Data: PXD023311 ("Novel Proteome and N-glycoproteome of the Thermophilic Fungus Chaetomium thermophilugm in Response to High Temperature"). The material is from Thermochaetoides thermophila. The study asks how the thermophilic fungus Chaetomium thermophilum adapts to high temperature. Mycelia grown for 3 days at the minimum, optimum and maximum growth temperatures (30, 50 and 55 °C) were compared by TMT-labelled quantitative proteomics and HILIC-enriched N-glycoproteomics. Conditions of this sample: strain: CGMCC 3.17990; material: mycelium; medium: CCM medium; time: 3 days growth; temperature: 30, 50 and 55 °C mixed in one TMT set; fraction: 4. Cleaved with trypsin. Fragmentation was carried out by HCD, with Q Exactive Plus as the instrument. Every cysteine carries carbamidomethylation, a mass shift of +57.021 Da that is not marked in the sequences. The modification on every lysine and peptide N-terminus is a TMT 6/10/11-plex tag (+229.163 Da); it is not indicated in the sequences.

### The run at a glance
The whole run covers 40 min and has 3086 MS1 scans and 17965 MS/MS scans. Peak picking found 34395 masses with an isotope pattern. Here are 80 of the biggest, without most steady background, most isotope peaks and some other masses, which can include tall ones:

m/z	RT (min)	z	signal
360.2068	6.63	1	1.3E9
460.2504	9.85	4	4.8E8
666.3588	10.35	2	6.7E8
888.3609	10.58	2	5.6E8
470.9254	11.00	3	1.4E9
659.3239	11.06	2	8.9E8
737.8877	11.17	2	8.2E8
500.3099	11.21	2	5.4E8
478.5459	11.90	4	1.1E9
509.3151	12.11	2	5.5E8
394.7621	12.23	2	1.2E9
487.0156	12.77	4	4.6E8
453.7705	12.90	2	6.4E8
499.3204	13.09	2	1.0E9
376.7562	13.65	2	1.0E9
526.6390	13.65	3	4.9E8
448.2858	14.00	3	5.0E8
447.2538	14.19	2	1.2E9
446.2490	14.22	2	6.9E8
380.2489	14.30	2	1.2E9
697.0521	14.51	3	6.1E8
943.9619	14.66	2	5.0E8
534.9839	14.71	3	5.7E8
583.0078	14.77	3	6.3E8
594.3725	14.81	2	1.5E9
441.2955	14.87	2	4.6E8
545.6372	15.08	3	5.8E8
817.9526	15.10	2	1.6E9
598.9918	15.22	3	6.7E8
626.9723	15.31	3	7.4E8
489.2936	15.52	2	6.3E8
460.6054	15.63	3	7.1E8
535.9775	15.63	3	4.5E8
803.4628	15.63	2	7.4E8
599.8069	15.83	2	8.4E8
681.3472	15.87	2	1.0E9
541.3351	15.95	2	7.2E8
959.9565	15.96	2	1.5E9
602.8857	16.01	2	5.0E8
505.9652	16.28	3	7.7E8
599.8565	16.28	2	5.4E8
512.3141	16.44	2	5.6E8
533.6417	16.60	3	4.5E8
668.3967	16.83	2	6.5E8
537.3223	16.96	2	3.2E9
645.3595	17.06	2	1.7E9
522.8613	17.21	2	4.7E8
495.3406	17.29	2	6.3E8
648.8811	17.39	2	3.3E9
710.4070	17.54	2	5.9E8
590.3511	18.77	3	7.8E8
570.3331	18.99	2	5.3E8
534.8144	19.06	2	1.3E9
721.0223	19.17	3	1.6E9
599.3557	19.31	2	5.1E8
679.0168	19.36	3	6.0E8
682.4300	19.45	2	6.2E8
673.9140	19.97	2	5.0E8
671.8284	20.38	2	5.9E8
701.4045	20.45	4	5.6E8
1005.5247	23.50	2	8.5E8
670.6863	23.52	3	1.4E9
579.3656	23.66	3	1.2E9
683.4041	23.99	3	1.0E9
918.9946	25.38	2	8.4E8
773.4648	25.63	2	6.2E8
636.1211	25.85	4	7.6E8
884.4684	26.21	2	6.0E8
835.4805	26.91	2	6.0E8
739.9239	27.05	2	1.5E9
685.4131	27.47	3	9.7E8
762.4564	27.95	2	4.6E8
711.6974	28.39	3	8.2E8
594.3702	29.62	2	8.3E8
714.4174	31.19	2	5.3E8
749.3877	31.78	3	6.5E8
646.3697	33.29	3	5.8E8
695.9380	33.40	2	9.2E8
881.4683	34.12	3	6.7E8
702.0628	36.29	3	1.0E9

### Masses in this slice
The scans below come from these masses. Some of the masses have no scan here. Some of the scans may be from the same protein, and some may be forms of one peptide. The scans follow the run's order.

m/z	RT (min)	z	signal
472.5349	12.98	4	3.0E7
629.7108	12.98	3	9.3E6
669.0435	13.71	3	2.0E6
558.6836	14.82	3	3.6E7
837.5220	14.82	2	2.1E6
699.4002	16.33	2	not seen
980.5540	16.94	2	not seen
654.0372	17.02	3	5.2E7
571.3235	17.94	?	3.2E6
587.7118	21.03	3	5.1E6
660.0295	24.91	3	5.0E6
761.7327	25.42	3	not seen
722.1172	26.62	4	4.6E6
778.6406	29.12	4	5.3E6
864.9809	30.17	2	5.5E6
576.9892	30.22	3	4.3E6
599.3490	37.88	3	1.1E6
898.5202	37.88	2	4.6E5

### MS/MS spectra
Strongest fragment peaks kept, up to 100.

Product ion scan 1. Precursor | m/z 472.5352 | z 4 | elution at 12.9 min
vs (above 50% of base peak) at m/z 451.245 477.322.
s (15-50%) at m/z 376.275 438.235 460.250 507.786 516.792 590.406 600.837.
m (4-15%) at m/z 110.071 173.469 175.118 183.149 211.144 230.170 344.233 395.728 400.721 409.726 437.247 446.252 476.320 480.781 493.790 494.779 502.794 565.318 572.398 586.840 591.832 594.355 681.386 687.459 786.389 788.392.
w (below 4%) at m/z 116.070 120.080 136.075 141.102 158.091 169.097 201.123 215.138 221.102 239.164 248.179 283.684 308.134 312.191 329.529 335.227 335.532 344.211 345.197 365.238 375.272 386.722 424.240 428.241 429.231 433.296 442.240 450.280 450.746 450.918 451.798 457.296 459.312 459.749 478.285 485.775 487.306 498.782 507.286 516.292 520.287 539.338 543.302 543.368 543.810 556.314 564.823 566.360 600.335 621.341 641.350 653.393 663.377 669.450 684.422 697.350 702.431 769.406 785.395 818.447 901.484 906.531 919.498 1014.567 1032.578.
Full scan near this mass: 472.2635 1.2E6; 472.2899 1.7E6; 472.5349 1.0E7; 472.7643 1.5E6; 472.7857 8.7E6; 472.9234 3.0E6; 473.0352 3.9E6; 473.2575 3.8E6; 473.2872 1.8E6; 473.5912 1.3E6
Candidates, best first: {"NLHSHTIPAPITK": 0.99}
Source protein: Dolichyl-phosphate-mannose--protein mannosyltransferase (CTHT_0008630, G0S039, Chaetomium thermophilum)
Fragment assignments: 477.322 y2; 451.245 b6-H2O++; 600.837 b9++; 507.786 b7-H2O++; 516.792 b7++; 460.250 b6++; 376.275 y1; 590.406 y3; 183.149 int(IP-CO); 565.318 b8++; 409.726 b5++; 687.459 y4; 230.170 tag ion; 594.355 b3; 681.386 b4; 344.233 y4++; 110.071 imm. H; 591.832 b9-H2O++; 400.721 b5-H2O++; 211.144 int(IP); 572.398 y3-H2O; 335.227 y4-H2O++; 818.447 b5; 457.296 b2; 556.314 b8-H2O++; 141.102 int(PA-CO); 169.097 int(PA); 669.450 y4-H2O; 919.498 b6; 1032.578 b7; 566.360 a3; 663.377 b4-H2O; 344.211 b1; 459.312 y2-H2O; 1014.567 b7-H2O; 239.164 y2++; 653.393 a4; 901.484 b6-H2O; 215.138 int(TI); 312.191 int(TIP)

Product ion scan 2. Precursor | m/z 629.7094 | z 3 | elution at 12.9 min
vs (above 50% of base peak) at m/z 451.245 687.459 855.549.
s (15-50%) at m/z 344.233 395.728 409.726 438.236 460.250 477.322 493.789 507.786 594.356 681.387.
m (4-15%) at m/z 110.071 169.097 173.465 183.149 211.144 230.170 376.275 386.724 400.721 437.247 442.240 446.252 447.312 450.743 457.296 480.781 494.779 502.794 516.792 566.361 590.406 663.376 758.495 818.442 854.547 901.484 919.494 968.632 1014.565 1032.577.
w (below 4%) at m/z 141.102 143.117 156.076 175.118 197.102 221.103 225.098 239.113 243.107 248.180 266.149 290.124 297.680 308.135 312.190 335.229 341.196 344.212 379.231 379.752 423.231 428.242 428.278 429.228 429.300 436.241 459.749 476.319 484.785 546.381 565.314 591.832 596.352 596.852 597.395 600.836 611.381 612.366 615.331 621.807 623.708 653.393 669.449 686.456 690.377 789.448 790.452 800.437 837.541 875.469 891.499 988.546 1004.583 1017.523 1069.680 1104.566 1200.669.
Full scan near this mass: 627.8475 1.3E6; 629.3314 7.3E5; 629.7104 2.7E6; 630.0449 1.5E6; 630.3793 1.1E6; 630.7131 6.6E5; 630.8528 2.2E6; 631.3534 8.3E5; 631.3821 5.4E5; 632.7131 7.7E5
The same neutral mass as scan 1, at another charge and at about the same time. Shared peaks include scan 1's b7++, b8++, b9++, y1, y2, y3, y4 and y4++.
Candidates, best first: {"NLHSHTIPAPITK": 0.99}
Source protein: Dolichyl-phosphate-mannose--protein mannosyltransferase (CTHT_0008630, G0S039, Chaetomium thermophilum)
Fragment assignments: 855.549 y6; 451.245 b6-H2O++; 687.459 y4; 477.322 y2; 460.250 b6++; 344.233 y4++; 681.387 b4; 594.356 b3; 409.726 b5++; 507.786 b7-H2O++; 758.495 y5; 376.275 y1; 110.071 imm. H; 516.792 b7++; 183.149 int(IP-CO); 919.494 b6; 590.406 y3; 230.170 tag ion; 400.721 b5-H2O++; 457.296 b2; 1032.577 b7; 901.484 b6-H2O; 211.144 int(IP); 1014.565 b7-H2O; 169.097 int(PA); 818.442 b5; 968.632 y7; 663.376 b4-H2O; 566.361 a3; 141.102 int(PA-CO); 600.836 b9++; 221.103 int(HT-H2O); 428.278 y6++; 1004.583 a7; 653.393 a4; 623.708 precursor-H2O+++; 565.314 b8++; 429.300 a2; 891.499 a6; 335.229 y4-H2O++; 379.752 y5++; 225.098 int(HS); 344.212 b1; 591.832 b9-H2O++; 1069.680 y8; 1200.669 b9; 790.452 a5; 239.113 int(HT); 197.102 int(HS-CO); 341.196 b4++; 266.149 int(PAP); 379.231 int(IPAP); 800.437 b5-H2O; 297.680 b3++; 669.449 y4-H2O; 312.190 int(TIP); 837.541 y6-H2O

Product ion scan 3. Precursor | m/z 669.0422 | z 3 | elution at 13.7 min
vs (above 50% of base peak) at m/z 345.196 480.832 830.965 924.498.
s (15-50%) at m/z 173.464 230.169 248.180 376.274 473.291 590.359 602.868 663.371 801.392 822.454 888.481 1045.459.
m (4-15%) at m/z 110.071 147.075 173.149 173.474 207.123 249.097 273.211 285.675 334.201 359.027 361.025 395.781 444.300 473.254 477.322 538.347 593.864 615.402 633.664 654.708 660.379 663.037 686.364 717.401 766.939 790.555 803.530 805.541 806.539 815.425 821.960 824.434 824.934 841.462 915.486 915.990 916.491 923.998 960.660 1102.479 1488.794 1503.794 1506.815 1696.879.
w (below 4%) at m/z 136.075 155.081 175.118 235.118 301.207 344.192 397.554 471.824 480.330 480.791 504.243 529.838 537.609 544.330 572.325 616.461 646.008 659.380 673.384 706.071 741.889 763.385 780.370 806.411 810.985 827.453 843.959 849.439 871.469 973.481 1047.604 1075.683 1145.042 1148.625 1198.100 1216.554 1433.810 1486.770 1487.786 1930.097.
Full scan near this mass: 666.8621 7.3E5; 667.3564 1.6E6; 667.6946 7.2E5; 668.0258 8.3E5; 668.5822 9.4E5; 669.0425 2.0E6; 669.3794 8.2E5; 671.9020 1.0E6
Candidates, best first: {"N[Deamidated]QVNDEDGLGKK": 0.99}
Source protein: Endoplasmic reticulum chaperone BiP (CTHT_0044200, G0S916, Chaetomium thermophilum)
Fragment assignments: 345.196 b1; 480.832 y5++; 830.965 y11++; 230.169 tag ion; 1045.459 b7; 602.868 y7++; 822.454 y11-NH3++; 801.392 b5; 663.371 precursor-NH3+++; 376.274 y1; 821.960 y11-H2O++; 663.037 precursor-H2O+++; 473.254 b2; 717.401 y9++; 538.347 y6++; 790.555 y3; 660.379 y8++; 395.781 y3++; 766.939 y10++; 815.425 b11++; 960.660 y5; 1102.479 b8; 686.364 b4; 593.864 y7-H2O++; 1075.683 y6; 544.330 a3; 572.325 b3; 529.838 y6-NH3++

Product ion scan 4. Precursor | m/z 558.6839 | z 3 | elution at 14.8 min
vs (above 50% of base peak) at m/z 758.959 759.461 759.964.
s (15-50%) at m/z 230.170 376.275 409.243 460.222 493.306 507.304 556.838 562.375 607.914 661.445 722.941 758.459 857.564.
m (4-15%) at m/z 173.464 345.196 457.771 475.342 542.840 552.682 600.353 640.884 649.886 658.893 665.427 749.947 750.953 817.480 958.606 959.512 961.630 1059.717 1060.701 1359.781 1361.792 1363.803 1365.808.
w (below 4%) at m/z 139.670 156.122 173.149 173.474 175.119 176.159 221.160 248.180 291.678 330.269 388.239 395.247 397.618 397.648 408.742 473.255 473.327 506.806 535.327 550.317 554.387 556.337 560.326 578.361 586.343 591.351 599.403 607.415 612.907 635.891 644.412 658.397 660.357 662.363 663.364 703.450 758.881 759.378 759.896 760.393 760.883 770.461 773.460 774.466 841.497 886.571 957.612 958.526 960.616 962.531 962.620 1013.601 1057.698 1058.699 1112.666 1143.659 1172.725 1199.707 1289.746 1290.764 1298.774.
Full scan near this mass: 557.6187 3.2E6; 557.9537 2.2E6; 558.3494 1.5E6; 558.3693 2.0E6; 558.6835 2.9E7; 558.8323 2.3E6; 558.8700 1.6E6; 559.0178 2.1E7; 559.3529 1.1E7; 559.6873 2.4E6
Candidates, best first: {"DDKPVVSVK": 0.99}
Source protein: Endoplasmic reticulum chaperone BiP (CTHT_0044200, G0S916, Chaetomium thermophilum)
Fragment assignments: 607.914 y7++; 460.222 b2; 230.170 tag ion; 562.375 y3; 507.304 b5++; 857.564 y6; 409.243 b3++; 556.838 b6++; 661.445 y4; 376.275 y1; 600.353 b7++; 665.427 y8++; 345.196 b1; 475.342 y2; 552.682 precursor-H2O+++; 817.480 b3; 457.771 b4++; 649.886 b8++; 640.884 b8-H2O++; 591.351 b7-H2O++; 644.412 y4-NH3; 1112.666 b6; 1013.601 b5; 554.387 int(KPV); 599.403 y7-NH3++; 1298.774 b8; 1199.707 b7

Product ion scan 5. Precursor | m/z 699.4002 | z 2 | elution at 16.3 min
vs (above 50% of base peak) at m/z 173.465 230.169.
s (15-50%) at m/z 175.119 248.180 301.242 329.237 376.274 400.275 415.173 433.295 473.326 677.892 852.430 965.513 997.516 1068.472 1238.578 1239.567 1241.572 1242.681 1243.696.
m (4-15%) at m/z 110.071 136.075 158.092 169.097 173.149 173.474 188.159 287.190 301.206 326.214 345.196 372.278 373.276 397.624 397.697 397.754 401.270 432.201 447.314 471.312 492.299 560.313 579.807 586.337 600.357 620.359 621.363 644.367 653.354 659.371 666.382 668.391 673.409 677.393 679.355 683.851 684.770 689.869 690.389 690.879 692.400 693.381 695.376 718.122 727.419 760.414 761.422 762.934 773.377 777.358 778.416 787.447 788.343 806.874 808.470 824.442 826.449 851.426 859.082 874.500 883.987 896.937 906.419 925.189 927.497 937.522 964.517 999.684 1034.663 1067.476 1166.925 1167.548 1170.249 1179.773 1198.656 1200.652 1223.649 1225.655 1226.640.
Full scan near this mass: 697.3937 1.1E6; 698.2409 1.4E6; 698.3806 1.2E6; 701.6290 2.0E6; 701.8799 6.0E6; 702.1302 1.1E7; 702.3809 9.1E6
Candidates, best first: {"GLATTYEGK": 0.75, "something unlisted": 0.25}
Source protein: Probable endonuclease LCL3 (CTHT_0003480, G0RZM4, Chaetomium thermophilum), if the peptide is right
Fragment assignments: 230.169 tag ion; 376.274 y1; 433.295 y2; 965.513 b7; 400.275 b2; 927.497 y6; 471.312 b3; 826.449 y5; 673.409 b5; 287.190 b1; 937.522 a7; 136.075 imm. Y; 372.278 a2

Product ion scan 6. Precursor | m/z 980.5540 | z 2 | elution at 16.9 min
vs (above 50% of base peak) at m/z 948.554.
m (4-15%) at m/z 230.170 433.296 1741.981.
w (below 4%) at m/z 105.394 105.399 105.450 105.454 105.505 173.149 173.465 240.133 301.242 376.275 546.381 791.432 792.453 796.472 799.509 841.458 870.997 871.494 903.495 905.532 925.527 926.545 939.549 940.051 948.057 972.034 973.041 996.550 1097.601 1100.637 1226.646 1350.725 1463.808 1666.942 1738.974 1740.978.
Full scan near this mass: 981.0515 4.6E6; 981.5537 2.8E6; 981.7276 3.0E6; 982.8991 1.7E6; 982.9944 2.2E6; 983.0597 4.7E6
Candidates, best first: {"M[Oxidation]KETAESYLGK": 0.90}
Source protein: Endoplasmic reticulum chaperone BiP (CTHT_0044200, G0S916, Chaetomium thermophilum)
Fragment assignments: 948.554 precursor-CH4SO++; 230.170 tag ion; 433.296 y2; 376.275 y1; 796.472 y5; 546.381 y3; 996.550 y7; 1100.637 b6-CH4SO; 1463.808 b9-CH4SO; 799.509 b3-CH4SO; 1097.601 y8; 792.453 y10++; 972.034 precursor-NH3++; 1350.725 b8-CH4SO; 1226.646 y9; 925.527 y6

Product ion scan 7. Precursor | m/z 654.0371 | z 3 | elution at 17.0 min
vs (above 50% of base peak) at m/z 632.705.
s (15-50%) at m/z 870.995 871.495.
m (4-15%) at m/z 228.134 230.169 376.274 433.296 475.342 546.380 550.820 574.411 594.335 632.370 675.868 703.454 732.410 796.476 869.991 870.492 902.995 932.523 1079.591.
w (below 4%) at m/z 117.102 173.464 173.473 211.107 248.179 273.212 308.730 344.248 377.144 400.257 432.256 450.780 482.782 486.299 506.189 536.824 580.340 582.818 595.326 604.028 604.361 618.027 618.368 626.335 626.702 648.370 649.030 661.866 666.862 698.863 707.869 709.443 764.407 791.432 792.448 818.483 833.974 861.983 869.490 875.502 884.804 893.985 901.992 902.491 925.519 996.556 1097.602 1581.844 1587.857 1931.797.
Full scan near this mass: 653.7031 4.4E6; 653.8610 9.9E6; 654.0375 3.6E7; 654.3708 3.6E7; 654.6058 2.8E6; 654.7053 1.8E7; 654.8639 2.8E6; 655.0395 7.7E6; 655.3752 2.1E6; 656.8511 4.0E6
Same neutral mass as scan 6, at another charge and at about the same time. Shared peaks include that scan's y1, y2, y3, y5, y6, y7, y8 and y10++.
Candidates, best first: {"M[Oxidation]KETAESYLGK": 0.99}
Source protein: Endoplasmic reticulum chaperone BiP (CTHT_0044200, G0S916, Chaetomium thermophilum)
Fragment assignments: 632.705 precursor-CH4SO+++; 1079.591 y8-H2O; 433.296 y2; 376.274 y1; 546.380 y3; 230.169 tag ion; 796.476 y5; 709.443 y4; 996.556 y7; 792.448 y10++; 626.335 b7++; 707.869 b8++; 582.818 b6++; 925.519 y6; 764.407 b9++; 1097.602 y8; 432.256 b3++; 482.782 b4++; 698.863 b8-H2O++

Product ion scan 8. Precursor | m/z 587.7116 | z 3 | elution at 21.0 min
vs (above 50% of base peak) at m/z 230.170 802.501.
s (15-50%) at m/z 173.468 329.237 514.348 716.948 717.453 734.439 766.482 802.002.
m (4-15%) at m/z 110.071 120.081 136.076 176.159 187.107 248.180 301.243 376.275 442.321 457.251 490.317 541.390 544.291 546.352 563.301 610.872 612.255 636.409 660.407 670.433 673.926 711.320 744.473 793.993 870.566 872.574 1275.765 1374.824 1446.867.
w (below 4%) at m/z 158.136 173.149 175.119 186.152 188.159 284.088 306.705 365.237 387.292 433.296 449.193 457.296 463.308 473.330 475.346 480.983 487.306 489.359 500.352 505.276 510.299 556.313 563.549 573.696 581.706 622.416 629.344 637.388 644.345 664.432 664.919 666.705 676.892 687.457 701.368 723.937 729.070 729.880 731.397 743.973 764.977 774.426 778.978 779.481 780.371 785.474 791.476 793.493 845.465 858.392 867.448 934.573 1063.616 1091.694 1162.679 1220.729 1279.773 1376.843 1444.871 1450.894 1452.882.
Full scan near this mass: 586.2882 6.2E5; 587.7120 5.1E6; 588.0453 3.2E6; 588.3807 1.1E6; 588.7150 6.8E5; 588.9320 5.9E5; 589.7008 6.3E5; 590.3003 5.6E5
Candidates, best first: unidentified

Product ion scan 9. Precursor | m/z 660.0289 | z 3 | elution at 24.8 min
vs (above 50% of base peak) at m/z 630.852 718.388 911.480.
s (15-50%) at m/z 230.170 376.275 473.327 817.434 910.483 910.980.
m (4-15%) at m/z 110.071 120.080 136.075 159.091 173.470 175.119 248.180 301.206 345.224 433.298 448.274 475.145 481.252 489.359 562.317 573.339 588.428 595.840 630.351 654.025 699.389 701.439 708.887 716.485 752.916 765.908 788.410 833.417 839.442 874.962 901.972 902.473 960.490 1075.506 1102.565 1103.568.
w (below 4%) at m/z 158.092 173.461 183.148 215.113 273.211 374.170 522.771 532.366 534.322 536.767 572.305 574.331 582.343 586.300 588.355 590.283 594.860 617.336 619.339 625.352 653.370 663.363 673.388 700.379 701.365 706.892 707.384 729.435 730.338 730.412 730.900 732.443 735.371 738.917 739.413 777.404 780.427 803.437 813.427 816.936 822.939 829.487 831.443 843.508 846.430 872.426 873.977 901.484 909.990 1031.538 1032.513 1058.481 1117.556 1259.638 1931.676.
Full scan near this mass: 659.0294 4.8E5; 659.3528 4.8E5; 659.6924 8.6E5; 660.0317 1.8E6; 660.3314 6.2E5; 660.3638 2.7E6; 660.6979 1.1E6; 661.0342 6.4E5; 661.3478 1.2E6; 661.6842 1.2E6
Candidates, best first: {"AFNPEKDPFELGR": 0.99}
Source protein: III C-methyltransferase-like protein (CTHT_0001170, G0RZ00, Chaetomium thermophilum)
Fragment assignments: 630.852 b7++; 718.388 y6; 230.170 tag ion; 817.434 b10++; 562.317 b3; 175.119 y1; 345.224 y3; 839.442 y12++; 708.887 y10++; 120.080 imm. F; 301.206 b1; 573.339 b6++; 654.025 precursor-H2O+++; 699.389 int(PEKD); 448.274 b2; 595.840 y8++; 752.916 b9++; 833.417 y7; 765.908 y11++; 788.410 b5; 873.977 b11++; 158.092 y1-NH3; 215.113 y2-NH3; 273.211 a1; 374.170 int(PFE); 700.379 y6-H2O; 534.322 a3; 701.365 y6-NH3

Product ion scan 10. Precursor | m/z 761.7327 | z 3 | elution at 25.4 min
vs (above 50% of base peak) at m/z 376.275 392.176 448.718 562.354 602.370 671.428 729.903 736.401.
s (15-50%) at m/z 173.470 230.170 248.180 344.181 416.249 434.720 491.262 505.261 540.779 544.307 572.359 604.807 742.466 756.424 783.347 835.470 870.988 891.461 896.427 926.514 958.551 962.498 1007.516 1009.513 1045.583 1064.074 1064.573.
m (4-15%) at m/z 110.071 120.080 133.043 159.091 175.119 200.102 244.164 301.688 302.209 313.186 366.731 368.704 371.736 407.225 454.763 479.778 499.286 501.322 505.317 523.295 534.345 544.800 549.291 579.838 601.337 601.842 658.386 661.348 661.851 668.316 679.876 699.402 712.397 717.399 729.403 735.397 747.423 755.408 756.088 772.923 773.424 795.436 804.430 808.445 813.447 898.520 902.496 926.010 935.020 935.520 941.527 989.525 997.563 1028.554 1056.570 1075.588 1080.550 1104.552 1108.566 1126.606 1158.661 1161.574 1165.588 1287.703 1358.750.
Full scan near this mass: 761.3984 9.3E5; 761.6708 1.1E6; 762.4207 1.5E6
Candidates, best first: {"DAHDDLIAQLASSDPEK": 0.99}
Source protein: Putative FAD binding protein (CTHT_0003860, G0RZR1, Chaetomium thermophilum)
Fragment assignments: 602.370 y3; 448.718 b6++; 392.176 b5++; 376.275 y1; 230.170 tag ion; 540.779 b8++; 505.261 b7++; 891.461 y6; 604.807 b9++; 962.498 y7; 896.427 b6; 783.347 b5; 1009.513 b7; 1080.550 b8; 804.430 y5; 717.399 y4; 110.071 imm. H; 1075.588 y8; 301.688 y3++; 661.851 b10++ isotope; 808.445 y13++; 505.317 y2; 313.186 int(IAQ); 661.348 b10++; 668.316 b4

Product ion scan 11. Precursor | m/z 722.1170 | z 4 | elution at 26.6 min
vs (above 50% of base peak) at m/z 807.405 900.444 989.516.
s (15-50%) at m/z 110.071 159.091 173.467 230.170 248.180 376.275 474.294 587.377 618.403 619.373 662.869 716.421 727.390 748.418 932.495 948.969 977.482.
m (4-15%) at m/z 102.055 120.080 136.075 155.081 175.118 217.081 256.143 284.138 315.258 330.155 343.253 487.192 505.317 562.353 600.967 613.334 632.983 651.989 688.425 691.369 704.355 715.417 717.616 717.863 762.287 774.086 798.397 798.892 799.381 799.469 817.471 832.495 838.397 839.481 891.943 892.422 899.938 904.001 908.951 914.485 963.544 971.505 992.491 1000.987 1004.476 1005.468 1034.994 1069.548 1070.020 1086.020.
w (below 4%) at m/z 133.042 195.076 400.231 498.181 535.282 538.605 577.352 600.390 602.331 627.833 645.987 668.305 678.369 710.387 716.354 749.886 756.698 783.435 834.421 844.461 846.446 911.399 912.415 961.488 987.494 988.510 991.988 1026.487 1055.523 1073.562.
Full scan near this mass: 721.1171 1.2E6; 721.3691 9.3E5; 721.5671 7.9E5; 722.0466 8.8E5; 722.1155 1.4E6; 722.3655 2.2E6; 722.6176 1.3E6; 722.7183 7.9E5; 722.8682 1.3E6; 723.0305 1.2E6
Candidates, best first: {"LMIETDGPWCEVRPSHEGWK": 0.99}
Source protein: Endodeoxyribonuclease-like protein (CTHT_0007060, G0RYK9, Chaetomium thermophilum)
Fragment assignments: 807.405 y11++; 989.516 b7; 900.444 y12++; 932.495 b6; 619.373 y3; 716.421 b4; 587.377 b3; 376.275 y1; 727.390 y10++; 474.294 b2; 230.170 tag ion; 977.482 y14++; 748.418 y4; 662.869 y9++; 948.969 y13++; 110.071 imm. H; 159.091 imm. W; 343.253 b1; 632.983 y13+++; 562.353 y2; 651.989 y14+++; 613.334 y8++; 817.471 b5; 717.863 precursor-NH3++++; 1034.994 y15++; 798.892 y11-NH3++; 256.143 int(PW-CO); 1000.987 b15++; 971.505 b7-H2O; 284.138 int(PW); 908.951 b13++; 899.938 b13-H2O++; 102.055 imm. E; 914.485 b6-H2O; 155.081 int(GP); 717.616 precursor-H2O++++; 798.397 y11-H2O++; 992.491 b15-H2O++ isotope; 217.081 int(TD); 688.425 a4; 315.258 a1; 535.282 y7++; 991.988 b15-H2O++; 1026.487 y15-NH3++; 133.042 imm. C(cam); 538.605 y11+++

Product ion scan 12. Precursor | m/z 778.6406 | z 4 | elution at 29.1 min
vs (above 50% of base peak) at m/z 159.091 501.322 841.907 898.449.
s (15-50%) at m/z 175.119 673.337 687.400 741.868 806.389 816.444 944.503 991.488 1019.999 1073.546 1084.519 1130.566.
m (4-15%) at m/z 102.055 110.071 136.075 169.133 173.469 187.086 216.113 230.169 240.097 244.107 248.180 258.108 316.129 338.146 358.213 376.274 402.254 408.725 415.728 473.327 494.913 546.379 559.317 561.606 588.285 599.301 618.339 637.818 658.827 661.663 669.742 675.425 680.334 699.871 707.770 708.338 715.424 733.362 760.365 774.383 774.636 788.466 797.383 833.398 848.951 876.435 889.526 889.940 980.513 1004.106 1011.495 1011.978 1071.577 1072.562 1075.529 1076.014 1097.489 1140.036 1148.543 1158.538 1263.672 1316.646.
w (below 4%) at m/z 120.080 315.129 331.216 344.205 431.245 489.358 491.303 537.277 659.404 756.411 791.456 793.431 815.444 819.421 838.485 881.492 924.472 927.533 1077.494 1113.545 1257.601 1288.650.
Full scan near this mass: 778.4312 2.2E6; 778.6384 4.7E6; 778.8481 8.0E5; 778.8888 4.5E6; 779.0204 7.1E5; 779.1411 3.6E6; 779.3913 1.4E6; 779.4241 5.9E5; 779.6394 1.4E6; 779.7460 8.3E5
Candidates, best first: {"TAVWEQEGWLAEHAVSEEDRLAAER": 0.99}
Source protein: Putative cyclophilin protein (CTHT_0002650, G0RZE2, Chaetomium thermophilum)
Fragment assignments: 841.907 y15++; 898.449 y16++; 159.091 imm. W; 501.322 b3; 1019.999 y18++; 687.400 b4; 816.444 b5; 741.868 y13++; 806.389 y14++; 1130.566 b8; 673.337 y12++; 1084.519 y19++; 944.503 b6; 175.119 y1; 1073.546 b7; 991.488 y17++; 110.071 imm. H; 599.301 y16+++; 402.254 b2; 637.818 y11++; 1140.036 y20-NH3++; 230.169 tag ion; 258.108 int(EQ); 715.424 y6; 774.636 precursor-NH3++++ isotope; 494.913 y13+++; 240.097 int(EQ-H2O); 1316.646 b9; 561.606 y15+++; 680.334 y18+++; 1148.543 y20++; 244.107 int(GW); 415.728 y7++; 588.285 y10++; 833.398 y15-NH3++; 102.055 imm. E; 1011.495 y18-NH3++; 338.146 int(AEH); 1076.014 y19-NH3++; 1158.538 y10-NH3; 774.383 precursor-NH3++++; 797.383 y14-H2O++; 358.213 y6++; 316.129 int(WE); 473.327 a3; 216.113 int(GW-CO); 889.940 y16-NH3++; 559.317 y5; 1257.601 y11-NH3; 1288.650 a9; 659.404 a4; 315.129 int(QEG); 1113.545 b8-NH3; 331.216 b1

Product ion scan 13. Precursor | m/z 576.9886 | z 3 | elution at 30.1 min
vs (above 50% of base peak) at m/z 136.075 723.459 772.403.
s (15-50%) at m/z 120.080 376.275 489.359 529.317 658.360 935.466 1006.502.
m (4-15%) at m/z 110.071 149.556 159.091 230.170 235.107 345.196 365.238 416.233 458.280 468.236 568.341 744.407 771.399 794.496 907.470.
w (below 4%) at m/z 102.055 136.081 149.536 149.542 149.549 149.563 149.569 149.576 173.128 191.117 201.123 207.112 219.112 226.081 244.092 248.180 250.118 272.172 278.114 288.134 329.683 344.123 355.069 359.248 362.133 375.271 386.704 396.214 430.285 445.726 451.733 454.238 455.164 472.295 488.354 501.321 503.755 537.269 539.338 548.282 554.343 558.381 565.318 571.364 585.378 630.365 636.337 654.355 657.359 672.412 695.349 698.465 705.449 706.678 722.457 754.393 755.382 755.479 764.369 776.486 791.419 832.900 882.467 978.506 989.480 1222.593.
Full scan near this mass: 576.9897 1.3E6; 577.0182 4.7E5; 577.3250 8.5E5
Candidates, best first: {"N[Deamidated]ALENYAFSLK": 0.99}
Source protein: Endoplasmic reticulum chaperone BiP (CTHT_0044200, G0S916, Chaetomium thermophilum)
Fragment assignments: 772.403 b5; 136.075 imm. Y; 723.459 y4; 376.275 y1; 489.359 y2; 658.360 b4; 120.080 imm. F; 529.317 b3; 1006.502 b7; 935.466 b6; 794.496 y5; 345.196 b1; 230.170 tag ion; 416.233 b2; 907.470 a6; 744.407 a5; 235.107 int(YA); 705.449 y4-H2O; 207.112 int(YA-CO); 989.480 b7-NH3; 978.506 a7; 250.118 int(NY-CO); 1222.593 b9-H2O; 558.381 y3-H2O; 244.092 int(EN); 191.117 int(AF-CO); 226.081 int(EN-H2O); 173.128 int(SL-CO); 278.114 int(NY); 630.365 a4; 102.055 imm. E; 776.486 y5-H2O; 755.382 b5-NH3; 501.321 a3; 219.112 int(AF); 754.393 b5-H2O; 359.248 y1-NH3; 201.123 int(SL)

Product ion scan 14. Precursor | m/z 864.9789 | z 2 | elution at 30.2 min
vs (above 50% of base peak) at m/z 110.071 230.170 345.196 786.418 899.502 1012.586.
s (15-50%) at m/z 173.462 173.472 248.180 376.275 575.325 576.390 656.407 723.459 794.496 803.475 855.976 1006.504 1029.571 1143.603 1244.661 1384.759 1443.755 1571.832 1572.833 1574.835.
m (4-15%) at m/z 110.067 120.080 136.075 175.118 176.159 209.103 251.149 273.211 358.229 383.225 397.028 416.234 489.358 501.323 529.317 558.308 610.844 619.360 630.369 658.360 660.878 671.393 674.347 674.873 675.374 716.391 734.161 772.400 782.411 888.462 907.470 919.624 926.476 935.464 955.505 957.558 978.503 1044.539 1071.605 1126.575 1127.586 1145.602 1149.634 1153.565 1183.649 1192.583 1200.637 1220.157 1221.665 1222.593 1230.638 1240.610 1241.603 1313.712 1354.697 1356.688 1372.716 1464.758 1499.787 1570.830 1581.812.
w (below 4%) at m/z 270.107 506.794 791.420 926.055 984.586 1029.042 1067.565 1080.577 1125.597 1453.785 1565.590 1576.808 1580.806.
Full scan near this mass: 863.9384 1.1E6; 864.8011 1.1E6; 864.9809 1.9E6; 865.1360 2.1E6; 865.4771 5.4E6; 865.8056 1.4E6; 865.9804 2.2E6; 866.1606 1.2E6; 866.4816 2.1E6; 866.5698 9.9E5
Same neutral mass as scan 13, at another charge and at about the same time. Recurring here: that scan's b4, b5, b6, b7, y1, y2, y4 and y5.
Candidates, best first: {"N[Deamidated]ALENYAFSLK": 0.99}
Source protein: Endoplasmic reticulum chaperone BiP (CTHT_0044200, G0S916, Chaetomium thermophilum)
Fragment assignments: 345.196 b1; 230.170 tag ion; 1384.759 y10; 376.275 y1; 723.459 y4; 576.390 y3; 794.496 y5; 1006.504 b7; 855.976 precursor-H2O++; 772.400 b5; 489.358 y2; 935.464 b6; 136.075 imm. Y; 1071.605 y7; 1153.565 b8; 416.234 b2; 658.360 b4; 957.558 y6; 1222.593 b9-H2O; 529.317 b3; 120.080 imm. F; 1200.637 y8; 1240.610 b9; 907.470 a6; 501.323 a3; 978.503 a7

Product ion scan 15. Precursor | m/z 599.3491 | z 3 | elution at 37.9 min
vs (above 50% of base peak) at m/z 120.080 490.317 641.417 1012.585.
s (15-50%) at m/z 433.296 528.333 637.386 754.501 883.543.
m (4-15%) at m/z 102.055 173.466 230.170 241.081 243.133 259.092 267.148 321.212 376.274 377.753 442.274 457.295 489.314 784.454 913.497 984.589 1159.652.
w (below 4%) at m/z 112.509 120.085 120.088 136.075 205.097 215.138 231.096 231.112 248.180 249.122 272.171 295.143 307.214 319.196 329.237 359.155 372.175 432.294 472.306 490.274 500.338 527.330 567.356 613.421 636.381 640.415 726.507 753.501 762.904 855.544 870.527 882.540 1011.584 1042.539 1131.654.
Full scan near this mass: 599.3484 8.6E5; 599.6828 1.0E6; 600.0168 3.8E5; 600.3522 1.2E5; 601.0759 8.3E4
Candidates, best first: {"VQALIEEFFGGK": 0.99}
Source protein: Endoplasmic reticulum chaperone BiP (CTHT_0044200, G0S916, Chaetomium thermophilum)
Fragment assignments: 490.317 y3; 641.417 b4; 120.080 imm. F; 1012.585 b7; 637.386 y4; 754.501 b5; 883.543 b6; 433.296 y2; 528.333 b3; 784.454 y5; 259.092 int(EE); 102.055 imm. E; 1159.652 b8; 376.274 y1; 230.170 tag ion; 243.133 int(IE); 913.497 y6; 267.148 int(FF-CO); 457.295 b2; 984.589 a7; 241.081 int(EE-H2O); 372.175 int(IEE); 613.421 a4; 319.196 y4++; 1042.539 y7; 329.237 b1; 1131.654 a8; 231.096 int(EE-CO); 205.097 int(FG); 500.338 a3; 855.544 a6; 726.507 a5; 295.143 int(FF); 215.138 int(IE-CO); 472.306 y3-H2O

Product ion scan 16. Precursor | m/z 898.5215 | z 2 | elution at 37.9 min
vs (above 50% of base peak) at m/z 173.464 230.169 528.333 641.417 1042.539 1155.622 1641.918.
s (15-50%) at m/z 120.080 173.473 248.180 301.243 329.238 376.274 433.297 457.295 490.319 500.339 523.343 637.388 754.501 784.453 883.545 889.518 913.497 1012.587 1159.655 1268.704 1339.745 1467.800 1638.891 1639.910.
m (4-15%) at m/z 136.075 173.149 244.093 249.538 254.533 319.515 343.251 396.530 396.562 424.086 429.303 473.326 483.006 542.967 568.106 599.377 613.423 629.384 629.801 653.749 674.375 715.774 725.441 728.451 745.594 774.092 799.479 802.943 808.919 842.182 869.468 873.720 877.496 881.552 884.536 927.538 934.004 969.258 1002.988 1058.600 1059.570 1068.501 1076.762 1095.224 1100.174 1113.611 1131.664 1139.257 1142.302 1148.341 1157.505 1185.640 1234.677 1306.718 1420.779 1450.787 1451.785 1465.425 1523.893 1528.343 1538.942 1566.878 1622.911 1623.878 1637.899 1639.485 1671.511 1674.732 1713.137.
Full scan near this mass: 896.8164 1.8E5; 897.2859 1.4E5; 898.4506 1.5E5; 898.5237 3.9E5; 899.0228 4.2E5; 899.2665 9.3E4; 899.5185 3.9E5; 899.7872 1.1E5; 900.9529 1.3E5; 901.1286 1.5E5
The same neutral mass as scan 15, at another charge and at about the same time. Shared peaks include scan 15's b8, y1, y2, y3, y4, y5, y6 and y7.
Candidates, best first: {"VQALIEEFFGGK": 0.99}
Source protein: Endoplasmic reticulum chaperone BiP (CTHT_0044200, G0S916, Chaetomium thermophilum)
Fragment assignments: 230.169 tag ion; 641.417 b4; 1042.539 y7; 1155.622 y8; 528.333 b3; 754.501 b5; 784.453 y5; 457.295 b2; 1012.587 b7; 329.238 b1; 637.388 y4; 376.274 y1; 913.497 y6; 490.319 y3; 883.545 b6; 1268.704 y9; 301.243 a1; 1467.800 y11; 1339.745 y10; 1159.655 b8; 433.297 y2; 889.518 precursor-H2O++; 120.080 imm. F; 500.339 a3; 1306.718 b9; 1131.664 a8; 429.303 a2; 613.423 a4; 1451.785 y11-NH3 isotope; 1450.787 y11-NH3

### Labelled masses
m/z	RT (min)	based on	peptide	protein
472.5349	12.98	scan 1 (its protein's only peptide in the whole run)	NLHSHTIPAPITK	Dolichyl-phosphate-mannose--protein mannosyltransferase (G0S039) (rests on one peptide)
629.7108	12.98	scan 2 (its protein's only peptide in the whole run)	NLHSHTIPAPITK	Dolichyl-phosphate-mannose--protein mannosyltransferase (G0S039) (rests on one peptide)
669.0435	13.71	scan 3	N[Deamidated]QVNDEDGLGKK	Endoplasmic reticulum chaperone BiP (G0S916)
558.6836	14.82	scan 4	DDKPVVSVK	Endoplasmic reticulum chaperone BiP (G0S916)
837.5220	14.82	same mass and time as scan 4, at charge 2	DDKPVVSVK	Endoplasmic reticulum chaperone BiP (G0S916)
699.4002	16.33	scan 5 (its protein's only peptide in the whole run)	GLATTYEGK (uncertain)	Probable endonuclease LCL3 (G0RZM4), if the peptide is right (rests on one peptide)
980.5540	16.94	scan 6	M[Oxidation]KETAESYLGK	Endoplasmic reticulum chaperone BiP (G0S916)
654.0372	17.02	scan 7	M[Oxidation]KETAESYLGK	Endoplasmic reticulum chaperone BiP (G0S916)
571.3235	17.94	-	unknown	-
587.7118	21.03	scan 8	unknown	-
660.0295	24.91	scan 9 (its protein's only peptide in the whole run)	AFNPEKDPFELGR	III C-methyltransferase-like protein (G0RZ00) (rests on one peptide)
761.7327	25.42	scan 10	DAHDDLIAQLASSDPEK	Putative FAD binding protein (G0RZR1)
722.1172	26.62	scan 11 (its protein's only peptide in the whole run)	LMIETDGPWCEVRPSHEGWK	Endodeoxyribonuclease-like protein (G0RYK9) (rests on one peptide)
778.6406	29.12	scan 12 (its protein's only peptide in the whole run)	TAVWEQEGWLAEHAVSEEDRLAAER	Putative cyclophilin protein (G0RZE2) (rests on one peptide)
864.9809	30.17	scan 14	N[Deamidated]ALENYAFSLK	Endoplasmic reticulum chaperone BiP (G0S916)
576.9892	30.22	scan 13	N[Deamidated]ALENYAFSLK	Endoplasmic reticulum chaperone BiP (G0S916)
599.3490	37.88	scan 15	VQALIEEFFGGK	Endoplasmic reticulum chaperone BiP (G0S916)
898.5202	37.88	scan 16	VQALIEEFFGGK	Endoplasmic reticulum chaperone BiP (G0S916)

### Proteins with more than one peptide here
- Scans 3, 4, 6, 7, 13, 14, 15 and 16: 5 peptides of Endoplasmic reticulum chaperone BiP (CTHT_0044200, G0S916, Chaetomium thermophilum). These scans cover residues 134-142, 163-173, 381-392 and 573-595 of its 664 residues.